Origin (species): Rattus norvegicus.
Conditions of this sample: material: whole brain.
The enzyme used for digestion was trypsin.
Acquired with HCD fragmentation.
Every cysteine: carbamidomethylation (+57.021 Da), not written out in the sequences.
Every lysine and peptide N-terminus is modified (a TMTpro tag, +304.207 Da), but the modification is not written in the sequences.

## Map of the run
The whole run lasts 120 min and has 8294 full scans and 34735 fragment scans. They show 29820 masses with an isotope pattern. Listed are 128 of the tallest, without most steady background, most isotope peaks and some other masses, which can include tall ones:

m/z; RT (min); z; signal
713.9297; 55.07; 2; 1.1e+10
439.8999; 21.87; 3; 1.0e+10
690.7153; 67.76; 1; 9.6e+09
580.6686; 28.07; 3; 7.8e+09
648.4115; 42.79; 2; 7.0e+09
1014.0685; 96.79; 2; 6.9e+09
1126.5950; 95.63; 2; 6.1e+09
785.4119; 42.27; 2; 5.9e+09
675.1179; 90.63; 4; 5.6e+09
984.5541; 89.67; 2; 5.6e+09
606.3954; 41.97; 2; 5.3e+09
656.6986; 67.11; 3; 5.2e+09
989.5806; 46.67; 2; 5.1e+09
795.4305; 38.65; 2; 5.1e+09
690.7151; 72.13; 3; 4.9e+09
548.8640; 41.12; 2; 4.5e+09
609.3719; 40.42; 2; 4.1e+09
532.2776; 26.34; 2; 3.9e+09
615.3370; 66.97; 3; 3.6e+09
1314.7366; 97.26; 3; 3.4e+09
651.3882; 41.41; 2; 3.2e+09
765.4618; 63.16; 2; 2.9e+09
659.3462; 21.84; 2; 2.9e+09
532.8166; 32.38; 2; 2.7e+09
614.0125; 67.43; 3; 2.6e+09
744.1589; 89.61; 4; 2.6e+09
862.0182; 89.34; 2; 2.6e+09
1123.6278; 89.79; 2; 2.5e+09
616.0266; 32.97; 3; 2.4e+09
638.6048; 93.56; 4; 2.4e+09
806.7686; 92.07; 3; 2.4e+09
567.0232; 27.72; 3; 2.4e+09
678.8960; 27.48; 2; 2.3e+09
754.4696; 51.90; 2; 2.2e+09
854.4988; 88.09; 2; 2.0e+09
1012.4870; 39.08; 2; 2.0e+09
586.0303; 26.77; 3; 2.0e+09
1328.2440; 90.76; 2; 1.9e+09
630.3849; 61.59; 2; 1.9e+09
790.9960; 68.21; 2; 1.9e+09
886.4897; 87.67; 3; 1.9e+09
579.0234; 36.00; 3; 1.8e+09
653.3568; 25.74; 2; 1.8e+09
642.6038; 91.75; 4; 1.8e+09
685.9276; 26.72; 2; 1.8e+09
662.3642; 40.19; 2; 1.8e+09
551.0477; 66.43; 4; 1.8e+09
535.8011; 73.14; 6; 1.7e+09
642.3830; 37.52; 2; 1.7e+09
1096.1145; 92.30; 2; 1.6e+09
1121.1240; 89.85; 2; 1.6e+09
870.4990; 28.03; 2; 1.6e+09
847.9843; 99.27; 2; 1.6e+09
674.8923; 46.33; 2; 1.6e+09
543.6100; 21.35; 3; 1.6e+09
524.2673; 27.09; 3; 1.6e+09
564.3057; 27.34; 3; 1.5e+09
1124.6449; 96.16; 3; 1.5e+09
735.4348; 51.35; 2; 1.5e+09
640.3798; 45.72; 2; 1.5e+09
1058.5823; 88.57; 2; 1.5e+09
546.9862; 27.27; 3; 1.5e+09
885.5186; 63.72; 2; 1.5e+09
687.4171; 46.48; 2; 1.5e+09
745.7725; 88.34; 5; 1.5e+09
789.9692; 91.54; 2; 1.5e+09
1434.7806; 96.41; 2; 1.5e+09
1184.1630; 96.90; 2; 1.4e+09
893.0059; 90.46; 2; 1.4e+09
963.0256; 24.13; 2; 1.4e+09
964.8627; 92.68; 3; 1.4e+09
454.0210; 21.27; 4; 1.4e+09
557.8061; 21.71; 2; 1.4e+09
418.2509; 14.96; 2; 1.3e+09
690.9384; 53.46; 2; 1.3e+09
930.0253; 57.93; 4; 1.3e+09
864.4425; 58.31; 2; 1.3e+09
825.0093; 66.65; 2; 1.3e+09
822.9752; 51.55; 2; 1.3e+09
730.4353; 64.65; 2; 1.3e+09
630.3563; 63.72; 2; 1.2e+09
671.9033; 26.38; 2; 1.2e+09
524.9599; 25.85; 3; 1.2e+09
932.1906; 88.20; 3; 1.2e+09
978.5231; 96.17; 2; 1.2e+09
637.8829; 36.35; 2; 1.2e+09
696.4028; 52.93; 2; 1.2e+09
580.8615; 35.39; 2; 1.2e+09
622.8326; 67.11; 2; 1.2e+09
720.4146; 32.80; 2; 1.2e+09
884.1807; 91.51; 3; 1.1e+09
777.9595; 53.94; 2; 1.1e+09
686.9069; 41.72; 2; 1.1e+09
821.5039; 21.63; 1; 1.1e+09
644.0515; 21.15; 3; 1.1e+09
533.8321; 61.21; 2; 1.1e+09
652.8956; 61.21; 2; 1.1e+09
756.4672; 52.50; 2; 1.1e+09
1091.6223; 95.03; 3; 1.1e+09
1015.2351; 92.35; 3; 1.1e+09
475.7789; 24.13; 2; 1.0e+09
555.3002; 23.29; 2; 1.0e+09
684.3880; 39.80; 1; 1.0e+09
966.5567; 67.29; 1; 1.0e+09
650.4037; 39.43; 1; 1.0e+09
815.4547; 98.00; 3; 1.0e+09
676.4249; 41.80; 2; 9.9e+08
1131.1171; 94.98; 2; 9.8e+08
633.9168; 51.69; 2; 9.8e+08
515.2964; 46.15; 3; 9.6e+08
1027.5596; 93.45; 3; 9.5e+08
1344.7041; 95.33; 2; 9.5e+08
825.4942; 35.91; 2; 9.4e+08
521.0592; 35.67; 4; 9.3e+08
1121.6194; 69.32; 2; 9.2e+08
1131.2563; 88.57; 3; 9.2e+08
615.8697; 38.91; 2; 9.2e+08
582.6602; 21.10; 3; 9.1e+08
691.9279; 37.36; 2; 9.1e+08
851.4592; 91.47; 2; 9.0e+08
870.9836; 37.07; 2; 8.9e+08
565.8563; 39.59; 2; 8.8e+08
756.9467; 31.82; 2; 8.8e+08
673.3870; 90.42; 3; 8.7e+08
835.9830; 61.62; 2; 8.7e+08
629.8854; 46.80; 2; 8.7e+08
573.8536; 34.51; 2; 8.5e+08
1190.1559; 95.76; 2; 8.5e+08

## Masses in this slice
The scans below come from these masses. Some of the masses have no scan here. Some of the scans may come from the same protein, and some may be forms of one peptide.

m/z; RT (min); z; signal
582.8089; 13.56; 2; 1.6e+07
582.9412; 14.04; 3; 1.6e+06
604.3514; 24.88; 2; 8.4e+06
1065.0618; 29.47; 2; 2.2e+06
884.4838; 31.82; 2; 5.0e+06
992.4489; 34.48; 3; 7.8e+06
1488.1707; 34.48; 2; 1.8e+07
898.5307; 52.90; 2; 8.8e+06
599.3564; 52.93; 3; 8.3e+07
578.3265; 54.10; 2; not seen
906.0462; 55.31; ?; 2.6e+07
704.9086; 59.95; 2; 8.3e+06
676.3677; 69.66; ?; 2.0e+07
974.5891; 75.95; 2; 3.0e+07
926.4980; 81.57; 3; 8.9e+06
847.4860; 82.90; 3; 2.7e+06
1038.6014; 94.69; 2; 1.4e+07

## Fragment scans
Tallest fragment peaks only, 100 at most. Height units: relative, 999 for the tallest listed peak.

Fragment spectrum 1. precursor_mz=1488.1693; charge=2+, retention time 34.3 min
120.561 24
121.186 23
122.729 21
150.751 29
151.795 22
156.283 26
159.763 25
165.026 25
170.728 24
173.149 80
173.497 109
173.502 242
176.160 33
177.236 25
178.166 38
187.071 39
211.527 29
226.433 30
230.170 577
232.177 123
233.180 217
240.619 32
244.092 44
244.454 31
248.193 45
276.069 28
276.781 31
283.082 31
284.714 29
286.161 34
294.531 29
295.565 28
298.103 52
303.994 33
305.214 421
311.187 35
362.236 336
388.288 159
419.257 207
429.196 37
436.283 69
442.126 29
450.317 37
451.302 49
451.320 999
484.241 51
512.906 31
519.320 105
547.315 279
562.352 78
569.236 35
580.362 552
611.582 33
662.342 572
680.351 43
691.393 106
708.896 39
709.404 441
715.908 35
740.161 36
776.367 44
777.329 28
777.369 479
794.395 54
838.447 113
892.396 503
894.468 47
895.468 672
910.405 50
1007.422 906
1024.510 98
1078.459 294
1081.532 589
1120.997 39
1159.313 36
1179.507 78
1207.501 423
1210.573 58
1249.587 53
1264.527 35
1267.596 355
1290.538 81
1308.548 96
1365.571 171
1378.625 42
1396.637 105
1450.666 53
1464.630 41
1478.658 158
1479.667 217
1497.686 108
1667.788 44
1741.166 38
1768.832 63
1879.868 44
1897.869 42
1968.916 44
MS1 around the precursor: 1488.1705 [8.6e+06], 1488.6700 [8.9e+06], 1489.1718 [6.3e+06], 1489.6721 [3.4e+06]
Top hit: GGQDDDDAETGLTEGEGEGEEEK
Probability correct: 99%
From: Synaptotagmin-2 (Syt2, P29101)
Explained peaks: y1 (451.320), b7 (1007.422), y5 (895.468), y7 (1081.532), b4 (662.342), y2 (580.362), b6 (892.396), b5 (777.369), y3 (709.404), b9 (1207.501), tag ion (305.214), y9 (1267.596), b1 (362.236), b8 (1078.459), b3 (547.315), precursor-NH3²⁺ (1479.667), b2 (419.257), b11 (1365.571), b12 (1478.658), y4 (838.447), y11 (1497.686), y3-H2O (691.393), a3 (519.320), y10 (1396.637), y6 (1024.510), b10 (1308.548), b10-H2O (1290.538), a9 (1179.507), y2-H2O (562.352), y14 (1768.832), y8 (1210.573), a12 (1450.666), y9-H2O (1249.587), y13 (1667.788), y15-H2O (1879.868), y16 (1968.916), internal-QD (244.092), y15 (1897.869), y10-H2O (1378.625), internal-DA (187.071)

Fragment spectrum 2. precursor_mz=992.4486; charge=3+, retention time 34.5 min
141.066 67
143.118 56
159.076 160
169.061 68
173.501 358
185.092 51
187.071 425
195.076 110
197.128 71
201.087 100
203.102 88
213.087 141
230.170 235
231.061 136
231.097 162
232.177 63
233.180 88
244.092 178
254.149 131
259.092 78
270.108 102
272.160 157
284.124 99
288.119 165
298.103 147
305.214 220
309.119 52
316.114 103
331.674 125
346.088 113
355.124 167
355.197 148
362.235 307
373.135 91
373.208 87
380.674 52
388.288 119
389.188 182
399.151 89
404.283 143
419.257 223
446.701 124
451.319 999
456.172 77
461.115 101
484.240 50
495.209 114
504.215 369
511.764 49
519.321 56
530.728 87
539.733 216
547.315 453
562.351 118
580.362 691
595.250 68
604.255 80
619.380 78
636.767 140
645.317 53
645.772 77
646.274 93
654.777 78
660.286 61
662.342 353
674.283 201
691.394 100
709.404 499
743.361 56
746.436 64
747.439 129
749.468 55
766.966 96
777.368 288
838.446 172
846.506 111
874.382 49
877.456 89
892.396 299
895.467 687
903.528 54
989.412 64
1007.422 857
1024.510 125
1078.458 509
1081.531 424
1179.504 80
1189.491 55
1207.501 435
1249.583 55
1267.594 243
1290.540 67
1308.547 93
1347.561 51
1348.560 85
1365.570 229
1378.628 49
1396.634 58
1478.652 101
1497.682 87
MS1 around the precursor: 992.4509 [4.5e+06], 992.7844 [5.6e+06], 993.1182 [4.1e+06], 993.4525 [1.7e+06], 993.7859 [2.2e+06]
Same neutral mass as scan 1, in a different charge state and at about the same time. Recurring here: scan 1's y3, y4, y5, y6, y7, y9, y10 and y11.
Top hit: GGQDDDDAETGLTEGEGEGEEEK
Probability correct: 99%
From: Synaptotagmin-2 (Syt2, P29101)
Explained peaks: y1 (451.319), b7 (1007.422), y2 (580.362), y5 (895.467), b8 (1078.458), y3 (709.404), b3 (547.315), b9 (1207.501), internal-DA (187.071), y7 (1081.531), b4 (662.342), b1 (362.235), b6 (892.396), b5 (777.368), y9 (1267.594), b11 (1365.570), b2 (419.257), tag ion (305.214), internal-QD (244.092), y4 (838.446), internal-ETG (288.119), internal-ET (231.097), internal-TG (159.076), internal-TGL (272.160), internal-DAE-H2O (298.103), internal-ET-H2O (213.087), internal-DD (231.061), internal-TGL-H2O (254.149), y6 (1024.510), y2-H2O (562.351), internal-DDD (346.088), internal-DAE (316.114), internal-ETG-H2O (270.108), b12 (1478.652), internal-DDDD (461.115), internal-AE (201.087), y3-H2O (691.394), b10 (1308.547), internal-EGEG (373.135), y5-H2O (877.456), internal-ET-CO (203.102), y11 (1497.682), internal-TGLT (373.208), a9 (1179.504), internal-EE (259.092), internal-TG-H2O (141.066), b10-H2O (1290.540), b7-H2O (989.412), y10 (1396.634), a3 (519.321), y9-H2O (1249.583), b9-H2O (1189.491), b4-NH3 (645.317), b11-H2O (1347.561), y10-H2O (1378.628), b6-H2O (874.382)

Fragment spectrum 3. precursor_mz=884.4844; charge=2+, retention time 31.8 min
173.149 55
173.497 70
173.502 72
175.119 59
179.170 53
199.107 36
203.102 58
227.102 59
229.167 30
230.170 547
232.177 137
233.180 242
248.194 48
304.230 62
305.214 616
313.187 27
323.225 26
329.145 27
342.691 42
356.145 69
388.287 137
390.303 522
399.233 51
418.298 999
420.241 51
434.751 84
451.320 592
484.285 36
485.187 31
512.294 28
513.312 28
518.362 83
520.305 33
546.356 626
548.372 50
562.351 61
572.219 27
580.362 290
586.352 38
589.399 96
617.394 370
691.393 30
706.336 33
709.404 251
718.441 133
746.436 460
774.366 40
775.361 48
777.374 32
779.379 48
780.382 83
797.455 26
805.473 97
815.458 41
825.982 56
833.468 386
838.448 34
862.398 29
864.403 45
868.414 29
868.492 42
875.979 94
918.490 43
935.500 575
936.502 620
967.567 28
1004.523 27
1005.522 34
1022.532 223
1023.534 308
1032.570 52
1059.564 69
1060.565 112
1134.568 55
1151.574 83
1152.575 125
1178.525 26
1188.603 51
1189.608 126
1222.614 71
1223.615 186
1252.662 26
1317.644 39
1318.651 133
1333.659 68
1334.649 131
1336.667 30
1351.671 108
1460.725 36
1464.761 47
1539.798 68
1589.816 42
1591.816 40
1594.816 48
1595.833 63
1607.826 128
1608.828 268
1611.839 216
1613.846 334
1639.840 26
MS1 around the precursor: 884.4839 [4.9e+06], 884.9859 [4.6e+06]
Top hit: LQAESPEEEK
Probability correct: 99%
From: Kinesin-like protein KIF21B (Kif21b, F1M5N7)
Explained peaks: b1 (418.298), b2 (546.356), y5+i (936.502), tag ion (305.214), y1 (451.320), y5 (935.500), a1 (390.303), b4 (746.436), b5 (833.468), b3 (617.394), y2 (580.362), y3 (709.404), y6 (1022.532), a4 (718.441), a5 (805.473), a3 (589.399), y7 (1151.574), a2 (518.362), y8 (1222.614), internal-PEE (356.145), b7 (1059.564), y2-H2O (562.351), internal-PE (227.102), b8 (1188.603), b5-H2O (815.458), b9 (1317.644), internal-PE-CO (199.107), y4 (838.448), internal-PEEE (485.187), y3-H2O (691.393), internal-QAE (329.145), y6-H2O (1004.523)

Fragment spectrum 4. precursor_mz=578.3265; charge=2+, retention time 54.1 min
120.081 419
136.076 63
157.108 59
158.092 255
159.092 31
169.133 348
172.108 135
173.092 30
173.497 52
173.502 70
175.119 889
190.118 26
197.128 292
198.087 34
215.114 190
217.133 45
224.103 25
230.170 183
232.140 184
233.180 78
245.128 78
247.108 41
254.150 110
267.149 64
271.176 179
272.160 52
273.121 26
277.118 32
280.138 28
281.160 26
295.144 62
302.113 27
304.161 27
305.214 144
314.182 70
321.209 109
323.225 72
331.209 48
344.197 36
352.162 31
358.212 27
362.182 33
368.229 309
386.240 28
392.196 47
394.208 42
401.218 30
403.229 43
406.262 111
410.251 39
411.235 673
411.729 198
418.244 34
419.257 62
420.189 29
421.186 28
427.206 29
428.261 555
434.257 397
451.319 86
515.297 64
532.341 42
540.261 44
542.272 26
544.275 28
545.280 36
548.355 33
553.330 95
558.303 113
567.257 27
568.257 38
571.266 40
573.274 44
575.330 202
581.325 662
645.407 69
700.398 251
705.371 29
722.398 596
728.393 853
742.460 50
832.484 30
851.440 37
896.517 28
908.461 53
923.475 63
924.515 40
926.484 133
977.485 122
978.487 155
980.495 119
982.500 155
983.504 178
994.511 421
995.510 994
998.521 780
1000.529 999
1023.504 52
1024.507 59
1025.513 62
Top hit: EFFPVGR
Probability correct: 99%
From: Crystallin zeta like 1 (Cryzl1, Q5XI39)
Explained peaks: y1 (175.119), b3 (728.393), y4-NH3 (411.235), b2 (581.325), y6 (722.398), y4 (428.261), immonium F (120.081), b1 (434.257), internal-PV-CO (169.133), internal-PV (197.128), y1-NH3 (158.092), a3 (700.398), y5 (575.330), y2-NH3 (215.114), y2 (232.140), tag ion (305.214), y5-NH3 (558.303), a1 (406.262), internal-PVG (254.150), a2 (553.330), internal-FP (245.128), y3-NH3 (314.182), internal-FF-CO (267.149), internal-FF (295.144), y1-H2O (157.108), y3 (331.209), internal-FFP (392.196), internal-FP-CO (217.133), b5 (924.515), y4-H2O (410.251), internal-FPV (344.197), internal-FPVG (401.218), y6-NH3 (705.371), a5 (896.517)

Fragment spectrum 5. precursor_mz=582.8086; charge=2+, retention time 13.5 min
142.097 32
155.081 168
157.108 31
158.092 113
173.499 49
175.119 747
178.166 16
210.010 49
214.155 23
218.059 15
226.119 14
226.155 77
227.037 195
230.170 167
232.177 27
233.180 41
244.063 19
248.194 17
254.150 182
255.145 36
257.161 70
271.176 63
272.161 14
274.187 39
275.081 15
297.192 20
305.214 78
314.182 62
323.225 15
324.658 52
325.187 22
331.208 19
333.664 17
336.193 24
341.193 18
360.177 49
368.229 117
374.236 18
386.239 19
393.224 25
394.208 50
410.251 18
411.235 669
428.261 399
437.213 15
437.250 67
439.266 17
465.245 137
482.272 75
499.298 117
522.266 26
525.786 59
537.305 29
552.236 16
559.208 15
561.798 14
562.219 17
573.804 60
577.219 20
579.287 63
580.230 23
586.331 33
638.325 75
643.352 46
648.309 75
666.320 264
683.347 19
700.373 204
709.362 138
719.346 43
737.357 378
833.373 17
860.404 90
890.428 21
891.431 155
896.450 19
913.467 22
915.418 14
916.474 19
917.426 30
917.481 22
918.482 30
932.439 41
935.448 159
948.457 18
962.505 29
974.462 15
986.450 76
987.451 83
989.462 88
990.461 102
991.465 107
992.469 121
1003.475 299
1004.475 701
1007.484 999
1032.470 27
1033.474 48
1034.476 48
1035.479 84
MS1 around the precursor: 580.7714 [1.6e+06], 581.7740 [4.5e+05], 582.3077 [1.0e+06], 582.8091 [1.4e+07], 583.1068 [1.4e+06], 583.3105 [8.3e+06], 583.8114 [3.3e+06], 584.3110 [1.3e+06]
Top hit: CGGSAPGVR
Probability correct: 99%
From: Neurocan core protein (Ncan, P55067)
Explained peaks: y1 (175.119), y4-NH3 (411.235), y4 (428.261), b5 (737.357), b4 (666.320), y8 (700.373), internal-PGV (254.150), internal-PG (155.081), b7 (891.431), a5 (709.362), b1 (465.245), y5 (499.298), y1-NH3 (158.092), tag ion (305.214), a4 (638.325), b4-H2O (648.309), y5-NH3 (482.272), y2-NH3 (257.161), a1 (437.250), b3 (579.287), y3-NH3 (314.182), precursor-H2O²⁺ (573.804), y7 (643.352), b5-H2O (719.346), y2 (274.187), y6 (586.331), y1-H2O (157.108), b2 (522.266), internal-APGV (325.187), y8-NH3 (683.347), y3 (331.208), y4-H2O (410.251), internal-APG (226.119)

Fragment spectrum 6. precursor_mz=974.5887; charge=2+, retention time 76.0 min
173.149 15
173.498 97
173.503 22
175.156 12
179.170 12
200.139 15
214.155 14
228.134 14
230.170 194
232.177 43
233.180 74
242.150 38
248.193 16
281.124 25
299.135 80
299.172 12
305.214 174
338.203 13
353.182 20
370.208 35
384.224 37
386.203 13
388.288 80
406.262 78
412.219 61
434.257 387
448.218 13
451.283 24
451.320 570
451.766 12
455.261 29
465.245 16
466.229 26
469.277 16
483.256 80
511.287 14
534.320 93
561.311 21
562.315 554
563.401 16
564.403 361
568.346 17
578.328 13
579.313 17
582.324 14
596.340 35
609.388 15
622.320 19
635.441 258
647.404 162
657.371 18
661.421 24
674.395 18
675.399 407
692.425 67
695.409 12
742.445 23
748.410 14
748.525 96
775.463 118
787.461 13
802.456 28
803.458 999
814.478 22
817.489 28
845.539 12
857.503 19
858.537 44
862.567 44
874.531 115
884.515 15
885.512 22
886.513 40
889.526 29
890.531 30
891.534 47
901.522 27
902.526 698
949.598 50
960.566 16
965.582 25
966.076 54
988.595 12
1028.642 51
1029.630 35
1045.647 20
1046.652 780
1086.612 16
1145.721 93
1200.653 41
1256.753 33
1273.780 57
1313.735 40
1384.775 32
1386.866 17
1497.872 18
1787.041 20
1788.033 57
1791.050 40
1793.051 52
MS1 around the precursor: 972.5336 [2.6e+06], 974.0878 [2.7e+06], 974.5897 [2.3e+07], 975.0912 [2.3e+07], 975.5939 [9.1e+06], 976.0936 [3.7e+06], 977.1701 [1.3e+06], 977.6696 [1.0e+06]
Top hit: EQIQVPSNLALK
Probability correct: 99%
From: small monomeric GTPase (Rab33a, D3ZCU8)
Explained peaks: b4 (803.458), y7 (1046.652), b5 (902.526), y1 (451.320), b2 (562.315), b3 (675.399), b1 (434.257), y2 (564.403), y3 (635.441), tag ion (305.214), a3 (647.404), a4 (775.463), a5 (874.531), y4 (748.525), y8 (1145.721), a2 (534.320), internal-PSN (299.135), internal-PSNLA (483.256), a1 (406.262), internal-QVPS (412.219), y9 (1273.780), precursor-NH3²⁺ (966.076), y7-H2O (1028.642), y6 (949.598), y5 (862.567), b8 (1200.653), b9 (1313.735), internal-QI (242.150), internal-PSNLAL (596.340), internal-QIQ (370.208), y7-NH3 (1029.630), y9-NH3 (1256.753), b10 (1384.775), precursor-H2O²⁺ (965.582), internal-PSN-H2O (281.124), y10 (1386.866), internal-QIQV (469.277), b7 (1086.612), b5-H2O (884.515), internal-QV-CO (200.139), internal-QI-CO (214.155), internal-QV (228.134), internal-SNLA (386.203), y5-NH3 (845.539), internal-NLA (299.172)

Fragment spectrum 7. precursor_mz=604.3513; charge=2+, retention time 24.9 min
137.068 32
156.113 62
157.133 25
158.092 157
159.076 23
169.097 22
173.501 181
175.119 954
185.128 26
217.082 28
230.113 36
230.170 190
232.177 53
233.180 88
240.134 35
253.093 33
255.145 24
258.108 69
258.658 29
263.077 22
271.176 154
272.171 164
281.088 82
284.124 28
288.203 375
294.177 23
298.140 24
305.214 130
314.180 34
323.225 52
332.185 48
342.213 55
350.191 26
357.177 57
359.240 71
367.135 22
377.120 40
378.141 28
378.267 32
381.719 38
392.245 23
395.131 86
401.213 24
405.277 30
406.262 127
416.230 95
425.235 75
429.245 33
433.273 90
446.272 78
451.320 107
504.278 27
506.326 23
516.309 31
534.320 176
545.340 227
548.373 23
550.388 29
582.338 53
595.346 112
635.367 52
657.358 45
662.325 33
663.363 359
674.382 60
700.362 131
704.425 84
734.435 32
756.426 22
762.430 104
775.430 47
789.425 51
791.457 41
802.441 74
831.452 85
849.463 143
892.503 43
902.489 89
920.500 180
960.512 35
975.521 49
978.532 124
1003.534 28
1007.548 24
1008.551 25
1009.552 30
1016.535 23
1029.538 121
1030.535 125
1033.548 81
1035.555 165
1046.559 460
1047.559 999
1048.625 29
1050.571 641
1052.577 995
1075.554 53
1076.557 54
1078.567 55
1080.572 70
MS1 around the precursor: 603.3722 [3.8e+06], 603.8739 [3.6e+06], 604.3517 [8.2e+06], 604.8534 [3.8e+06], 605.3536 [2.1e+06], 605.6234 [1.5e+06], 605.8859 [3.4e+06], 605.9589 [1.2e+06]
Top hit: TQEVSALR
Probability correct: 99%
From: Kinesin-like protein KIF21B (Kif21b, F1M5N7)
Explained peaks: y1 (175.119), y2 (288.203), b3 (663.363), y5 (545.340), b6 (920.500), b2 (534.320), y1-NH3 (158.092), y2-NH3 (271.176), b5 (849.463), tag ion (305.214), b1 (406.262), precursor-H2O²⁺ (595.346), b4 (762.430), b6-H2O (902.489), b5-H2O (831.452), y4 (446.272), y7 (802.441), y3 (359.240), y6 (674.382), internal-QEV (357.177), y3-NH3 (342.213), a3 (635.367), y6-NH3 (657.358), a6 (892.503), y4-NH3 (429.245), a1 (378.267), a4 (734.435), b2-H2O (516.309), a2 (506.326)

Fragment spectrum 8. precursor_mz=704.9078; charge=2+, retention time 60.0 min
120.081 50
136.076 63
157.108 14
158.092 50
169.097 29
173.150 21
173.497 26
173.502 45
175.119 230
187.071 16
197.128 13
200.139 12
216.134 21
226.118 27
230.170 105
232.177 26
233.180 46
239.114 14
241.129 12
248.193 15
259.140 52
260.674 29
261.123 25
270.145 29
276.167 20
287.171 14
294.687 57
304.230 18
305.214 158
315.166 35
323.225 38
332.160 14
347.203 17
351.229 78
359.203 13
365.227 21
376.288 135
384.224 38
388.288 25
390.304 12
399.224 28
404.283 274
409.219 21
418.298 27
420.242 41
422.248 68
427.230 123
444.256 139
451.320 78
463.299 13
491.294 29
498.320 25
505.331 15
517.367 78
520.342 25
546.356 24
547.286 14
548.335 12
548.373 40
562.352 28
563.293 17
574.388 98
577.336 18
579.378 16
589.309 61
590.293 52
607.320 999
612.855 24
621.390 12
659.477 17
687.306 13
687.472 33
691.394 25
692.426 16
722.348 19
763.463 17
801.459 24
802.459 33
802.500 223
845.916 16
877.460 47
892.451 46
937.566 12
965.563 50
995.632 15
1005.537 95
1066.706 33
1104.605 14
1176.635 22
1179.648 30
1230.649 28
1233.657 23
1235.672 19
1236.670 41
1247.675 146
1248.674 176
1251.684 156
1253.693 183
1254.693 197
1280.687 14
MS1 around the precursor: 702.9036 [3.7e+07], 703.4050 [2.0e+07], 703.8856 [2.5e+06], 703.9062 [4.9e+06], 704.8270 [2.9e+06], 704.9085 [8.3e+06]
Top hit: VLGIDYPATR
Probability correct: 99%
From: Inter alpha-trypsin inhibitor, heavy chain 4 (Itih4, F7EYF5)
Explained peaks: y5 (607.320), b1 (404.283), y1 (175.119), b5 (802.500), tag ion (305.214), y4 (444.256), a1 (376.288), y4-NH3 (427.230), b3 (574.388), y9 (1005.537), b2 (517.367), immonium Y (136.076), y5-H2O (589.309), y2-NH3 (259.140), y5-NH3 (590.293), y1-NH3 (158.092), b6 (965.563), y8 (892.451), b4 (687.472), internal-PA (169.097), internal-PAT (270.145), internal-LGID (399.224), internal-YP (261.123), y2 (276.167), y6 (722.348), y3 (347.203), a4 (659.477), internal-YPA (332.160), y1-H2O (157.108), a6 (937.566)

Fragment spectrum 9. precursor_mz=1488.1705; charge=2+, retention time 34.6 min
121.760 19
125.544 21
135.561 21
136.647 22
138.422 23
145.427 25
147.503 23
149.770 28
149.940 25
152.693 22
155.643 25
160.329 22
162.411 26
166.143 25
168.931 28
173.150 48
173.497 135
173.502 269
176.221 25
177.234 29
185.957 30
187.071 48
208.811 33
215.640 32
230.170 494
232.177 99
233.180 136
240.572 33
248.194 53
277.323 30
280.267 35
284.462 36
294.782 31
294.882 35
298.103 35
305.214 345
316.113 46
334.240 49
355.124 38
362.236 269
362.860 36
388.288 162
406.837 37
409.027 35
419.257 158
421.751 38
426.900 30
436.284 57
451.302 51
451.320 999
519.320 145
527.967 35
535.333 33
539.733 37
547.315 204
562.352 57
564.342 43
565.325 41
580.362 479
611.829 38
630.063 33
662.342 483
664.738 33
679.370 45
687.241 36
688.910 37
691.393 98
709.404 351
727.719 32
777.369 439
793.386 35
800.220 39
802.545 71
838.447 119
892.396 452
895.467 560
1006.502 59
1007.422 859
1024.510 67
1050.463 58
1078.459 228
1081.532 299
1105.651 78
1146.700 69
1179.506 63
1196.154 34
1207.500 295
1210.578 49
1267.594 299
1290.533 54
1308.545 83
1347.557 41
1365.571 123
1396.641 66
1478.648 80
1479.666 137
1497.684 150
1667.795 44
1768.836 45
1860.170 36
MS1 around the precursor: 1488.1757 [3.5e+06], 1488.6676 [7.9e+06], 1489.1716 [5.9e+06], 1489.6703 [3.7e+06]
The same precursor as scan 1 and at about the same time. Recurring here: scan 1's y6, y7, y8, y9, y10, y11, y13 and y14.
Top hit: GGQDDDDAETGLTEGEGEGEEEK
Probability correct: 99%
From: Synaptotagmin-2 (Syt2, P29101)
Explained peaks: y1 (451.320), b7 (1007.422), y5 (895.467), b4 (662.342), y2 (580.362), b6 (892.396), b5 (777.369), y3 (709.404), tag ion (305.214), y9 (1267.594), y7 (1081.532), b9 (1207.500), b1 (362.236), b8 (1078.459), b3 (547.315), b2 (419.257), y11 (1497.684), a3 (519.320), precursor-NH3²⁺ (1479.666), b11 (1365.571), y4 (838.447), y3-H2O (691.393), b10 (1308.545), b12 (1478.648), y6 (1024.510), y10 (1396.641), a9 (1179.506), y6-H2O (1006.502), a8 (1050.463), y2-H2O (562.352), b10-H2O (1290.533), a1 (334.240), y8 (1210.578), internal-DA (187.071), internal-DAE (316.113), y14 (1768.836), y13 (1667.795), b11-H2O (1347.557), internal-DAE-H2O (298.103)

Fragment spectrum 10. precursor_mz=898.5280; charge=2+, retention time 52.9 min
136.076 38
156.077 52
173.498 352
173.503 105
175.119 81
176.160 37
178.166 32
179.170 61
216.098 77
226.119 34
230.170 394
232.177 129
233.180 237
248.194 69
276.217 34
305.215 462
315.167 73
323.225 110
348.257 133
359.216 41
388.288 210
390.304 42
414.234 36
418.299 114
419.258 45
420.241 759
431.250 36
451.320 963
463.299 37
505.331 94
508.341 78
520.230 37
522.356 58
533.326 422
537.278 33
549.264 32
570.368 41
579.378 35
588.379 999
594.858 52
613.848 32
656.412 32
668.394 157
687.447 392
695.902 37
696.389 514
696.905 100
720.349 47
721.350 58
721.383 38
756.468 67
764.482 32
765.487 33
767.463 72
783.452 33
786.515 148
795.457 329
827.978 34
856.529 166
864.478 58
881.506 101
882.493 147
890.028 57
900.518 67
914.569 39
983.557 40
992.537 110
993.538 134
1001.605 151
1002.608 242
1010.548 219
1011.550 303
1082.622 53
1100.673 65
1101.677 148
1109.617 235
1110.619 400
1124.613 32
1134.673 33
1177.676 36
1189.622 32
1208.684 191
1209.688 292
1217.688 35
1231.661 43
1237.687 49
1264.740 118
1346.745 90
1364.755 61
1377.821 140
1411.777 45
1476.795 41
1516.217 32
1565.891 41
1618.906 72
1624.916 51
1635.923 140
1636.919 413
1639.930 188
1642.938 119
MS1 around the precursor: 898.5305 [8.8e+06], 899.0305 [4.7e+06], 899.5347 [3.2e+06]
Top hit: DLYVSQVVHK
Probability correct: 99%
From: Serine protease inhibitor 2.1 (P09005) (or a close relative)
Explained peaks: y2 (588.379), y1 (451.320), b1 (420.241), b3 (696.389), tag ion (305.215), b2 (533.326), y3 (687.447), b4 (795.457), b7 (1109.617), b6 (1010.548), b8 (1208.684), a3 (668.394), y6 (1001.605), y4 (786.515), b5 (882.493), b6-H2O+i (993.538), b6-H2O (992.537), a2 (505.331), internal-SQ (216.098), internal-VSQ (315.167), a4 (767.463), y7 (1100.673), b5-H2O (864.478), y2-H2O (570.368), y5 (914.569), immonium Y (136.076), internal-VSQV (414.234)

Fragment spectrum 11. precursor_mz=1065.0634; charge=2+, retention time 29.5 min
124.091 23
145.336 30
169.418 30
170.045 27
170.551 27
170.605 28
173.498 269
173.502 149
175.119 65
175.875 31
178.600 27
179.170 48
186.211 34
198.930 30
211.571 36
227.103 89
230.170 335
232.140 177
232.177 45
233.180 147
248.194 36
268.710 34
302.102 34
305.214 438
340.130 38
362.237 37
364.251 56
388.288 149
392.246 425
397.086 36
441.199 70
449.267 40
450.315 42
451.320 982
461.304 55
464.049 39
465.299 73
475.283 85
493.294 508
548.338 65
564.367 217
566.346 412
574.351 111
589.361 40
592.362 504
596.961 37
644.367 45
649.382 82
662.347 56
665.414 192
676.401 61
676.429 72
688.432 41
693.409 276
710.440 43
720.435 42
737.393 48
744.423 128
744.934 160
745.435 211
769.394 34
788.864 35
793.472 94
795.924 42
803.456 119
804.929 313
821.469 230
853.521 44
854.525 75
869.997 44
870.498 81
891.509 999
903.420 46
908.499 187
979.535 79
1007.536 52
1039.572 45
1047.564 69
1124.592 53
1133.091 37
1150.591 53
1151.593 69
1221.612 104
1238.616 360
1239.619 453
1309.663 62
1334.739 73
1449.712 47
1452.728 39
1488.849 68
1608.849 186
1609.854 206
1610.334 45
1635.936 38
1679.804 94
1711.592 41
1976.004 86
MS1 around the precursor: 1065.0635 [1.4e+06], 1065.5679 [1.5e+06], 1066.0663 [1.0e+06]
Top hit: STVTQSASGDPEVDK
Probability correct: 99%
From: Eukaryotic translation initiation factor 2A (Eif2a, A0A8I6GH40)
Explained peaks: y5 (891.509), y1 (451.320), b2 (493.294), b3 (592.362), b10+i (1239.619), tag ion (305.214), b1 (392.246), y2 (566.346), b10 (1238.616), b4 (693.409), b5 (821.469), a3 (564.367), y3 (665.414), b6 (908.499), b5-H2O (803.456), b3-H2O (574.351), a5 (793.472), internal-PE (227.103), b2-H2O (475.283), b7 (979.535), a2 (465.299), internal-DPEV (441.199), y8+i (1151.593), y2-H2O (548.338), a1 (364.251), y8 (1150.591)

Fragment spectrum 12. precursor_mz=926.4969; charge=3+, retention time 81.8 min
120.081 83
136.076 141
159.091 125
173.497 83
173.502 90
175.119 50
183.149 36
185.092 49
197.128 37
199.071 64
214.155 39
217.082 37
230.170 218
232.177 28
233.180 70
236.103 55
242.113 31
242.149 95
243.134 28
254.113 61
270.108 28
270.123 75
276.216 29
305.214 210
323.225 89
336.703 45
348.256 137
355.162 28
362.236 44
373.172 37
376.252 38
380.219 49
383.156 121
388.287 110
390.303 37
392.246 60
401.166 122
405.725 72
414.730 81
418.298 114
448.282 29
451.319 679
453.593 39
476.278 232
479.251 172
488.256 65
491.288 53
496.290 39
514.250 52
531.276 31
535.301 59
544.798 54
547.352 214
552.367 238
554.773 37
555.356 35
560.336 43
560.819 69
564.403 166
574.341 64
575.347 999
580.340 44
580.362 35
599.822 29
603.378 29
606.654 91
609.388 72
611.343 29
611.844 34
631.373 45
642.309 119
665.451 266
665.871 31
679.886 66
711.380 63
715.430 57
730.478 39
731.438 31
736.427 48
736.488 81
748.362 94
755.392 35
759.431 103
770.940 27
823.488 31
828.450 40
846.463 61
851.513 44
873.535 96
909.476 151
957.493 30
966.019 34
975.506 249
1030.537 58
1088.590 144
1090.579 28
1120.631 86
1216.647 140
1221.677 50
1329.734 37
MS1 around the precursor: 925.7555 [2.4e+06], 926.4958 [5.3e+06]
Top hit: GNVPSSELQIYTWM[Oxidation]DATLK
Probability correct: 99%
From: Histone deacetylase complex subunit SAP18 (Sap18, G3V7F6)
Explained peaks: b3 (575.347), y1 (451.319), y3 (665.451), b7 (975.506), b2 (476.278), a3 (547.352), tag ion (305.214), y2 (564.403), b8 (1088.590), immonium Y (136.076), b9 (1216.647), immonium W (159.091), internal-PSSE (401.166), internal-PSSELQ (642.309), b5 (759.431), internal-LQ (242.149), y7-CH4SO (1120.631), y4 (736.488), internal-SE-H2O (199.071), b6 (846.463), internal-PSSEL (514.250), y8-CH4SO (1221.677), internal-PS (185.092), y5 (851.513), b1 (362.236), b6-H2O (828.450), internal-LQ-CO (214.155), b10 (1329.734), internal-VP (197.128), internal-SE (217.082), a5 (731.438), b7-H2O (957.493), a2 (448.282), internal-EL (243.134)

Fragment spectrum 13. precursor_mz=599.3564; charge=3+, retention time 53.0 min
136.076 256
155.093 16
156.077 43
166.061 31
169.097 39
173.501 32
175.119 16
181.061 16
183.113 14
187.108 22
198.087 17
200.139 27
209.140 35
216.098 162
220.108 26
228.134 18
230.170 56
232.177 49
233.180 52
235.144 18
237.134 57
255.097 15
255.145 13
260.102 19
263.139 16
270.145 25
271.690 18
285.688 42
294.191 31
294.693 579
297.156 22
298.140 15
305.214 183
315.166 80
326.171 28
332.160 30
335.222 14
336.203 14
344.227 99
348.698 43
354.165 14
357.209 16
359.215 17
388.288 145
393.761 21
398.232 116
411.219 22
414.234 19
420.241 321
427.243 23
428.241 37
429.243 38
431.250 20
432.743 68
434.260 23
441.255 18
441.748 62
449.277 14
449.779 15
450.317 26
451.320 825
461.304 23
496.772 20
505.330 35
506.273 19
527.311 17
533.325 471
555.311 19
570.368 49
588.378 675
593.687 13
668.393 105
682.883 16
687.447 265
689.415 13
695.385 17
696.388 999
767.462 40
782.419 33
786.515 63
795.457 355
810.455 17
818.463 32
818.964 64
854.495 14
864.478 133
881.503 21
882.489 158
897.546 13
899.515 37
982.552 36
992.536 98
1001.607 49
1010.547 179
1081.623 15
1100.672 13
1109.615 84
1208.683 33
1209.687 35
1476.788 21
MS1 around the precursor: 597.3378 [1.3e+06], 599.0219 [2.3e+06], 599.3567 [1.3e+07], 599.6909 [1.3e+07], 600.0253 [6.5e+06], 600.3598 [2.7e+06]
The same neutral mass as scan 10, in a different charge state and at about the same time. Recurring here: that scan's b7, b8, y1, y2, y3, y4, y6 and y7.
Top hit: DLYVSQVVHK
Probability correct: 99%
From: Serine protease inhibitor 2.1 (P09005) (or a close relative)
Explained peaks: b3 (696.388), y1 (451.320), y2 (588.378), y2²⁺ (294.693), b2 (533.325), b4 (795.457), b1 (420.241), y3 (687.447), immonium Y (136.076), tag ion (305.214), b6 (1010.547), internal-SQ (216.098), b5 (882.489), b5-H2O (864.478), a3 (668.393), y3²⁺ (344.227), b6-H2O (992.536), b7 (1109.615), internal-VSQ (315.166), y4 (786.515), internal-VH (237.134), y2-H2O (570.368), y6 (1001.607), a4 (767.462), internal-VS-H2O (169.097), a6 (982.552), internal-VH-CO (209.140), b8+i (1209.687), a2 (505.330), b8 (1208.683), internal-QV-CO (200.139), internal-VS (187.108), internal-VSQ-H2O (297.156), y4²⁺ (393.761), internal-VSQV (414.234), internal-YV-CO (235.144), internal-QV (228.134), internal-SQ-H2O (198.087), internal-YV (263.139), a7 (1081.623), y5-NH3²⁺+i (449.779), internal-VVH (336.203), y5-NH3²⁺ (449.277), a5 (854.495), y7 (1100.672), y5-NH3 (897.546)

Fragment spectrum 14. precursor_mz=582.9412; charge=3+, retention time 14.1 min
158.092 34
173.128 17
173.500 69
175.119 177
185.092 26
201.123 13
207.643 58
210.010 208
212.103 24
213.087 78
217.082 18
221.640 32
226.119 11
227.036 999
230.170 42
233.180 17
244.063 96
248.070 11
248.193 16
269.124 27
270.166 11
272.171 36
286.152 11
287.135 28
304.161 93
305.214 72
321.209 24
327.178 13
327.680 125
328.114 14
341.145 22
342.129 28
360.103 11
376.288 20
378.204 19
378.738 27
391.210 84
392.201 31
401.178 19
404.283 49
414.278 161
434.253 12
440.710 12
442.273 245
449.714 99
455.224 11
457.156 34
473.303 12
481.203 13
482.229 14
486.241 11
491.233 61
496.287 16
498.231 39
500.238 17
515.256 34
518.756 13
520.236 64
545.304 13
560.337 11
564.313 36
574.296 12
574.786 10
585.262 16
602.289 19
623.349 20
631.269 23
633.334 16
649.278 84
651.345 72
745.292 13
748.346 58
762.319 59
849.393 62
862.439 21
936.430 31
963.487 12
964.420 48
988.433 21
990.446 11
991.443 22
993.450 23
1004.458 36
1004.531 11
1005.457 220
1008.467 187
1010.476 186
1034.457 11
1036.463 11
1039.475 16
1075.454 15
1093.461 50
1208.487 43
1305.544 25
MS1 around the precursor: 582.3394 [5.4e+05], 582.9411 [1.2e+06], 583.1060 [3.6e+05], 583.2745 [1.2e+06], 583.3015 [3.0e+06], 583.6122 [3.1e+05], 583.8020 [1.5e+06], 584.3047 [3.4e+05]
Top hit: HPDEDTVESEER
Probability correct: 99%
From: Protein phosphatase 4, regulatory subunit 2 (Ppp4r2, D4A8H5)
Explained peaks: b1 (442.273), y1 (175.119), a1 (414.278), b3²⁺ (327.680), b5²⁺ (449.714), y2 (304.161), y5 (649.278), tag ion (305.214), y4 (520.236), y7 (849.393), b6-H2O²⁺ (491.233), y6 (748.346), y9 (1093.461), y8 (964.420), y10 (1208.487), internal-PDED (457.156), y1-NH3 (158.092), b1²⁺ (221.640), b4²⁺ (392.201), y2-NH3 (287.135), internal-PDE (342.129), y11 (1305.544), y5-H2O (631.269), b6²⁺ (500.238), y9-H2O (1075.454), b5-H2O²⁺ (440.710), b2²⁺ (270.166), internal-DED (360.103), y2-H2O (286.152)

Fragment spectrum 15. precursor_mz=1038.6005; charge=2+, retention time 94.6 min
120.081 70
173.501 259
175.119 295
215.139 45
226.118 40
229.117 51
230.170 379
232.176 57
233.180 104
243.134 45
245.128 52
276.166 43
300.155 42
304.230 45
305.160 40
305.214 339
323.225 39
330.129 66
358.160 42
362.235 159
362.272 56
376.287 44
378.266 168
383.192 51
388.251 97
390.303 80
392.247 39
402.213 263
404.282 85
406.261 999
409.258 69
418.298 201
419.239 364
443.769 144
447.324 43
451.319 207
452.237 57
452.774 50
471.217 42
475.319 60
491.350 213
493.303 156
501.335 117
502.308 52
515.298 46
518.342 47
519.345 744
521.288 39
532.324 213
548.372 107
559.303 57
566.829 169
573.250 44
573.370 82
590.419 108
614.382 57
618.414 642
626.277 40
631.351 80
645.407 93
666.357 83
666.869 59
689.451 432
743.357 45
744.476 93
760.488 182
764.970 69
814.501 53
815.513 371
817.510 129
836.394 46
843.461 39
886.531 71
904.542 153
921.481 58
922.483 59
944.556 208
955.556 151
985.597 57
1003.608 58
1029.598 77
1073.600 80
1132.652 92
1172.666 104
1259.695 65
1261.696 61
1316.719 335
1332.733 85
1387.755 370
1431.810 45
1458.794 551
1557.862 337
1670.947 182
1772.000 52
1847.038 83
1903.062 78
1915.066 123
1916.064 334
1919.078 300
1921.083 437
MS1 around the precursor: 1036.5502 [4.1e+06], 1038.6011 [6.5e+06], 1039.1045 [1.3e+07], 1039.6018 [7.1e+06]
Top hit: TIVAAGSVEEAVILPFR
Probability correct: 99%
From: SH3 and multiple ankyrin repeat domains protein 2 (Shank2, Q9QX74)
Explained peaks: b1 (406.261), b2 (519.345), b3 (618.414), y14 (1458.794), b4 (689.451), y7 (815.513), y13 (1387.755), y3 (419.239), tag ion (305.214), y15 (1557.862), y12 (1316.719), y1 (175.119), y3-NH3 (402.213), a2 (491.350), y4 (532.324), y8 (944.556), b5 (760.488), y16 (1670.947), a1 (378.266), b7 (904.542), b6 (817.510), b2-H2O (501.335), a3 (590.419), y10 (1172.666), y6 (744.476), y5 (645.407), b9 (1132.652), b11 (1332.733), y9 (1073.600), precursor-H2O²⁺ (1029.598), b7-H2O (886.531), immonium F (120.081), internal-EEA (330.129), y11 (1259.695), b10 (1261.696), b8 (1003.608), b8-H2O (985.597), internal-PF (245.128), internal-VE (229.117), y4-NH3 (515.298), b12 (1431.810), internal-EAV (300.155), internal-VEE (358.160), y2-NH3 (305.160)

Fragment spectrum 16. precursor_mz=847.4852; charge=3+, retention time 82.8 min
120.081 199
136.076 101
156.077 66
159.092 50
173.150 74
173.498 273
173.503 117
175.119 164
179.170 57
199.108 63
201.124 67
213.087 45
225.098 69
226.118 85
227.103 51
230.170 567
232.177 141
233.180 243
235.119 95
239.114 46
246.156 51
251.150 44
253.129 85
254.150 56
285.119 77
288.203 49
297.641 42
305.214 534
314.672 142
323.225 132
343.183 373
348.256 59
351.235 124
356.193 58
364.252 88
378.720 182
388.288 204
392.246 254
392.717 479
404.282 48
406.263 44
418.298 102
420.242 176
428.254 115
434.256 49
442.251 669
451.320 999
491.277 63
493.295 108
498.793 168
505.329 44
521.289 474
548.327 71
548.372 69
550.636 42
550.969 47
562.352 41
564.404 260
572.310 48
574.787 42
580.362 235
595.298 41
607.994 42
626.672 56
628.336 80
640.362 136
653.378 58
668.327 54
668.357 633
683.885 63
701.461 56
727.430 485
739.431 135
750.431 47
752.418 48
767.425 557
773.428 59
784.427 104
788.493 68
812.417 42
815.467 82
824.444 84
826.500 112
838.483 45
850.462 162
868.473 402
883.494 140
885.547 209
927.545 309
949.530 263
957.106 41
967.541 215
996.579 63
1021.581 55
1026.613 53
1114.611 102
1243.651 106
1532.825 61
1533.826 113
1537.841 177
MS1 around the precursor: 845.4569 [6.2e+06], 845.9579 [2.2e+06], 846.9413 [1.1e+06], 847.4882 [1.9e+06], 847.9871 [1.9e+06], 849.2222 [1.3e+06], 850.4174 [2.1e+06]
Top hit: DAHGVVIVFNADIPSHLK
Probability correct: 99%
From: Intraflagellar transport protein 22 homolog (Ift22, Q5FVJ7)
Explained peaks: y1 (451.320), b6²⁺ (442.251), tag ion (305.214), b5²⁺ (392.717), b14-NH3²⁺ (868.473), b4²⁺ (343.183), y2 (564.404), a1 (392.246), y5 (885.547), immonium F (120.081), b1 (420.242), b7²⁺ (498.793), b3²⁺ (314.672), b6 (883.494), y3²⁺ (351.235), b5 (784.427), b3 (628.336), b8²⁺ (548.327), y4 (788.493), b2 (491.277), b7 (996.579), y3 (701.461)

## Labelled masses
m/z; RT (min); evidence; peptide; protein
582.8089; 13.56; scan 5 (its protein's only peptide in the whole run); CGGSAPGVR; Ncan (rests on one peptide)
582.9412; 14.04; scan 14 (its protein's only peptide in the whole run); HPDEDTVESEER; Ppp4r2 (rests on one peptide)
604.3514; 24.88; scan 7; TQEVSALR; Kif21b
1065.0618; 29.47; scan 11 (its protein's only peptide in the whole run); STVTQSASGDPEVDK; Eif2a (rests on one peptide)
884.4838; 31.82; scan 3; LQAESPEEEK; Kif21b
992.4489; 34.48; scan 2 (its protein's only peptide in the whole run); GGQDDDDAETGLTEGEGEGEEEK; Syt2 (rests on one peptide)
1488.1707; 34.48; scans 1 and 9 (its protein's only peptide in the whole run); GGQDDDDAETGLTEGEGEGEEEK; Syt2 (rests on one peptide)
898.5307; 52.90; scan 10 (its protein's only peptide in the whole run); DLYVSQVVHK; Serine protease inhibitor 2.1 (P09005) (or a close relative) (rests on one peptide)
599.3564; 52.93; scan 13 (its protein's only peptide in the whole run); DLYVSQVVHK; Serine protease inhibitor 2.1 (P09005) (or a close relative) (rests on one peptide)
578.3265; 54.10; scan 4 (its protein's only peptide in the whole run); EFFPVGR; Cryzl1 (rests on one peptide)
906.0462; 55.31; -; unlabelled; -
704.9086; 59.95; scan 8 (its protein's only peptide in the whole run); VLGIDYPATR; Itih4 (rests on one peptide)
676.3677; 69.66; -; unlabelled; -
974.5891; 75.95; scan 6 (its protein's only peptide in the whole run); EQIQVPSNLALK; Rab33a (rests on one peptide)
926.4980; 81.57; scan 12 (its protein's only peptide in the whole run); GNVPSSELQIYTWM[Oxidation]DATLK; Sap18 (rests on one peptide)
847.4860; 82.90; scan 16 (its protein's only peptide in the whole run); DAHGVVIVFNADIPSHLK; Ift22 (rests on one peptide)
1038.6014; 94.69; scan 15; TIVAAGSVEEAVILPFR; Shank2

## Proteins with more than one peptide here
- Scans 3 and 7: 2 peptides of Kinesin-like protein KIF21B (Kif21b, F1M5N7). These scans cover residues 812-819 and 960-969 of its 1634 residues.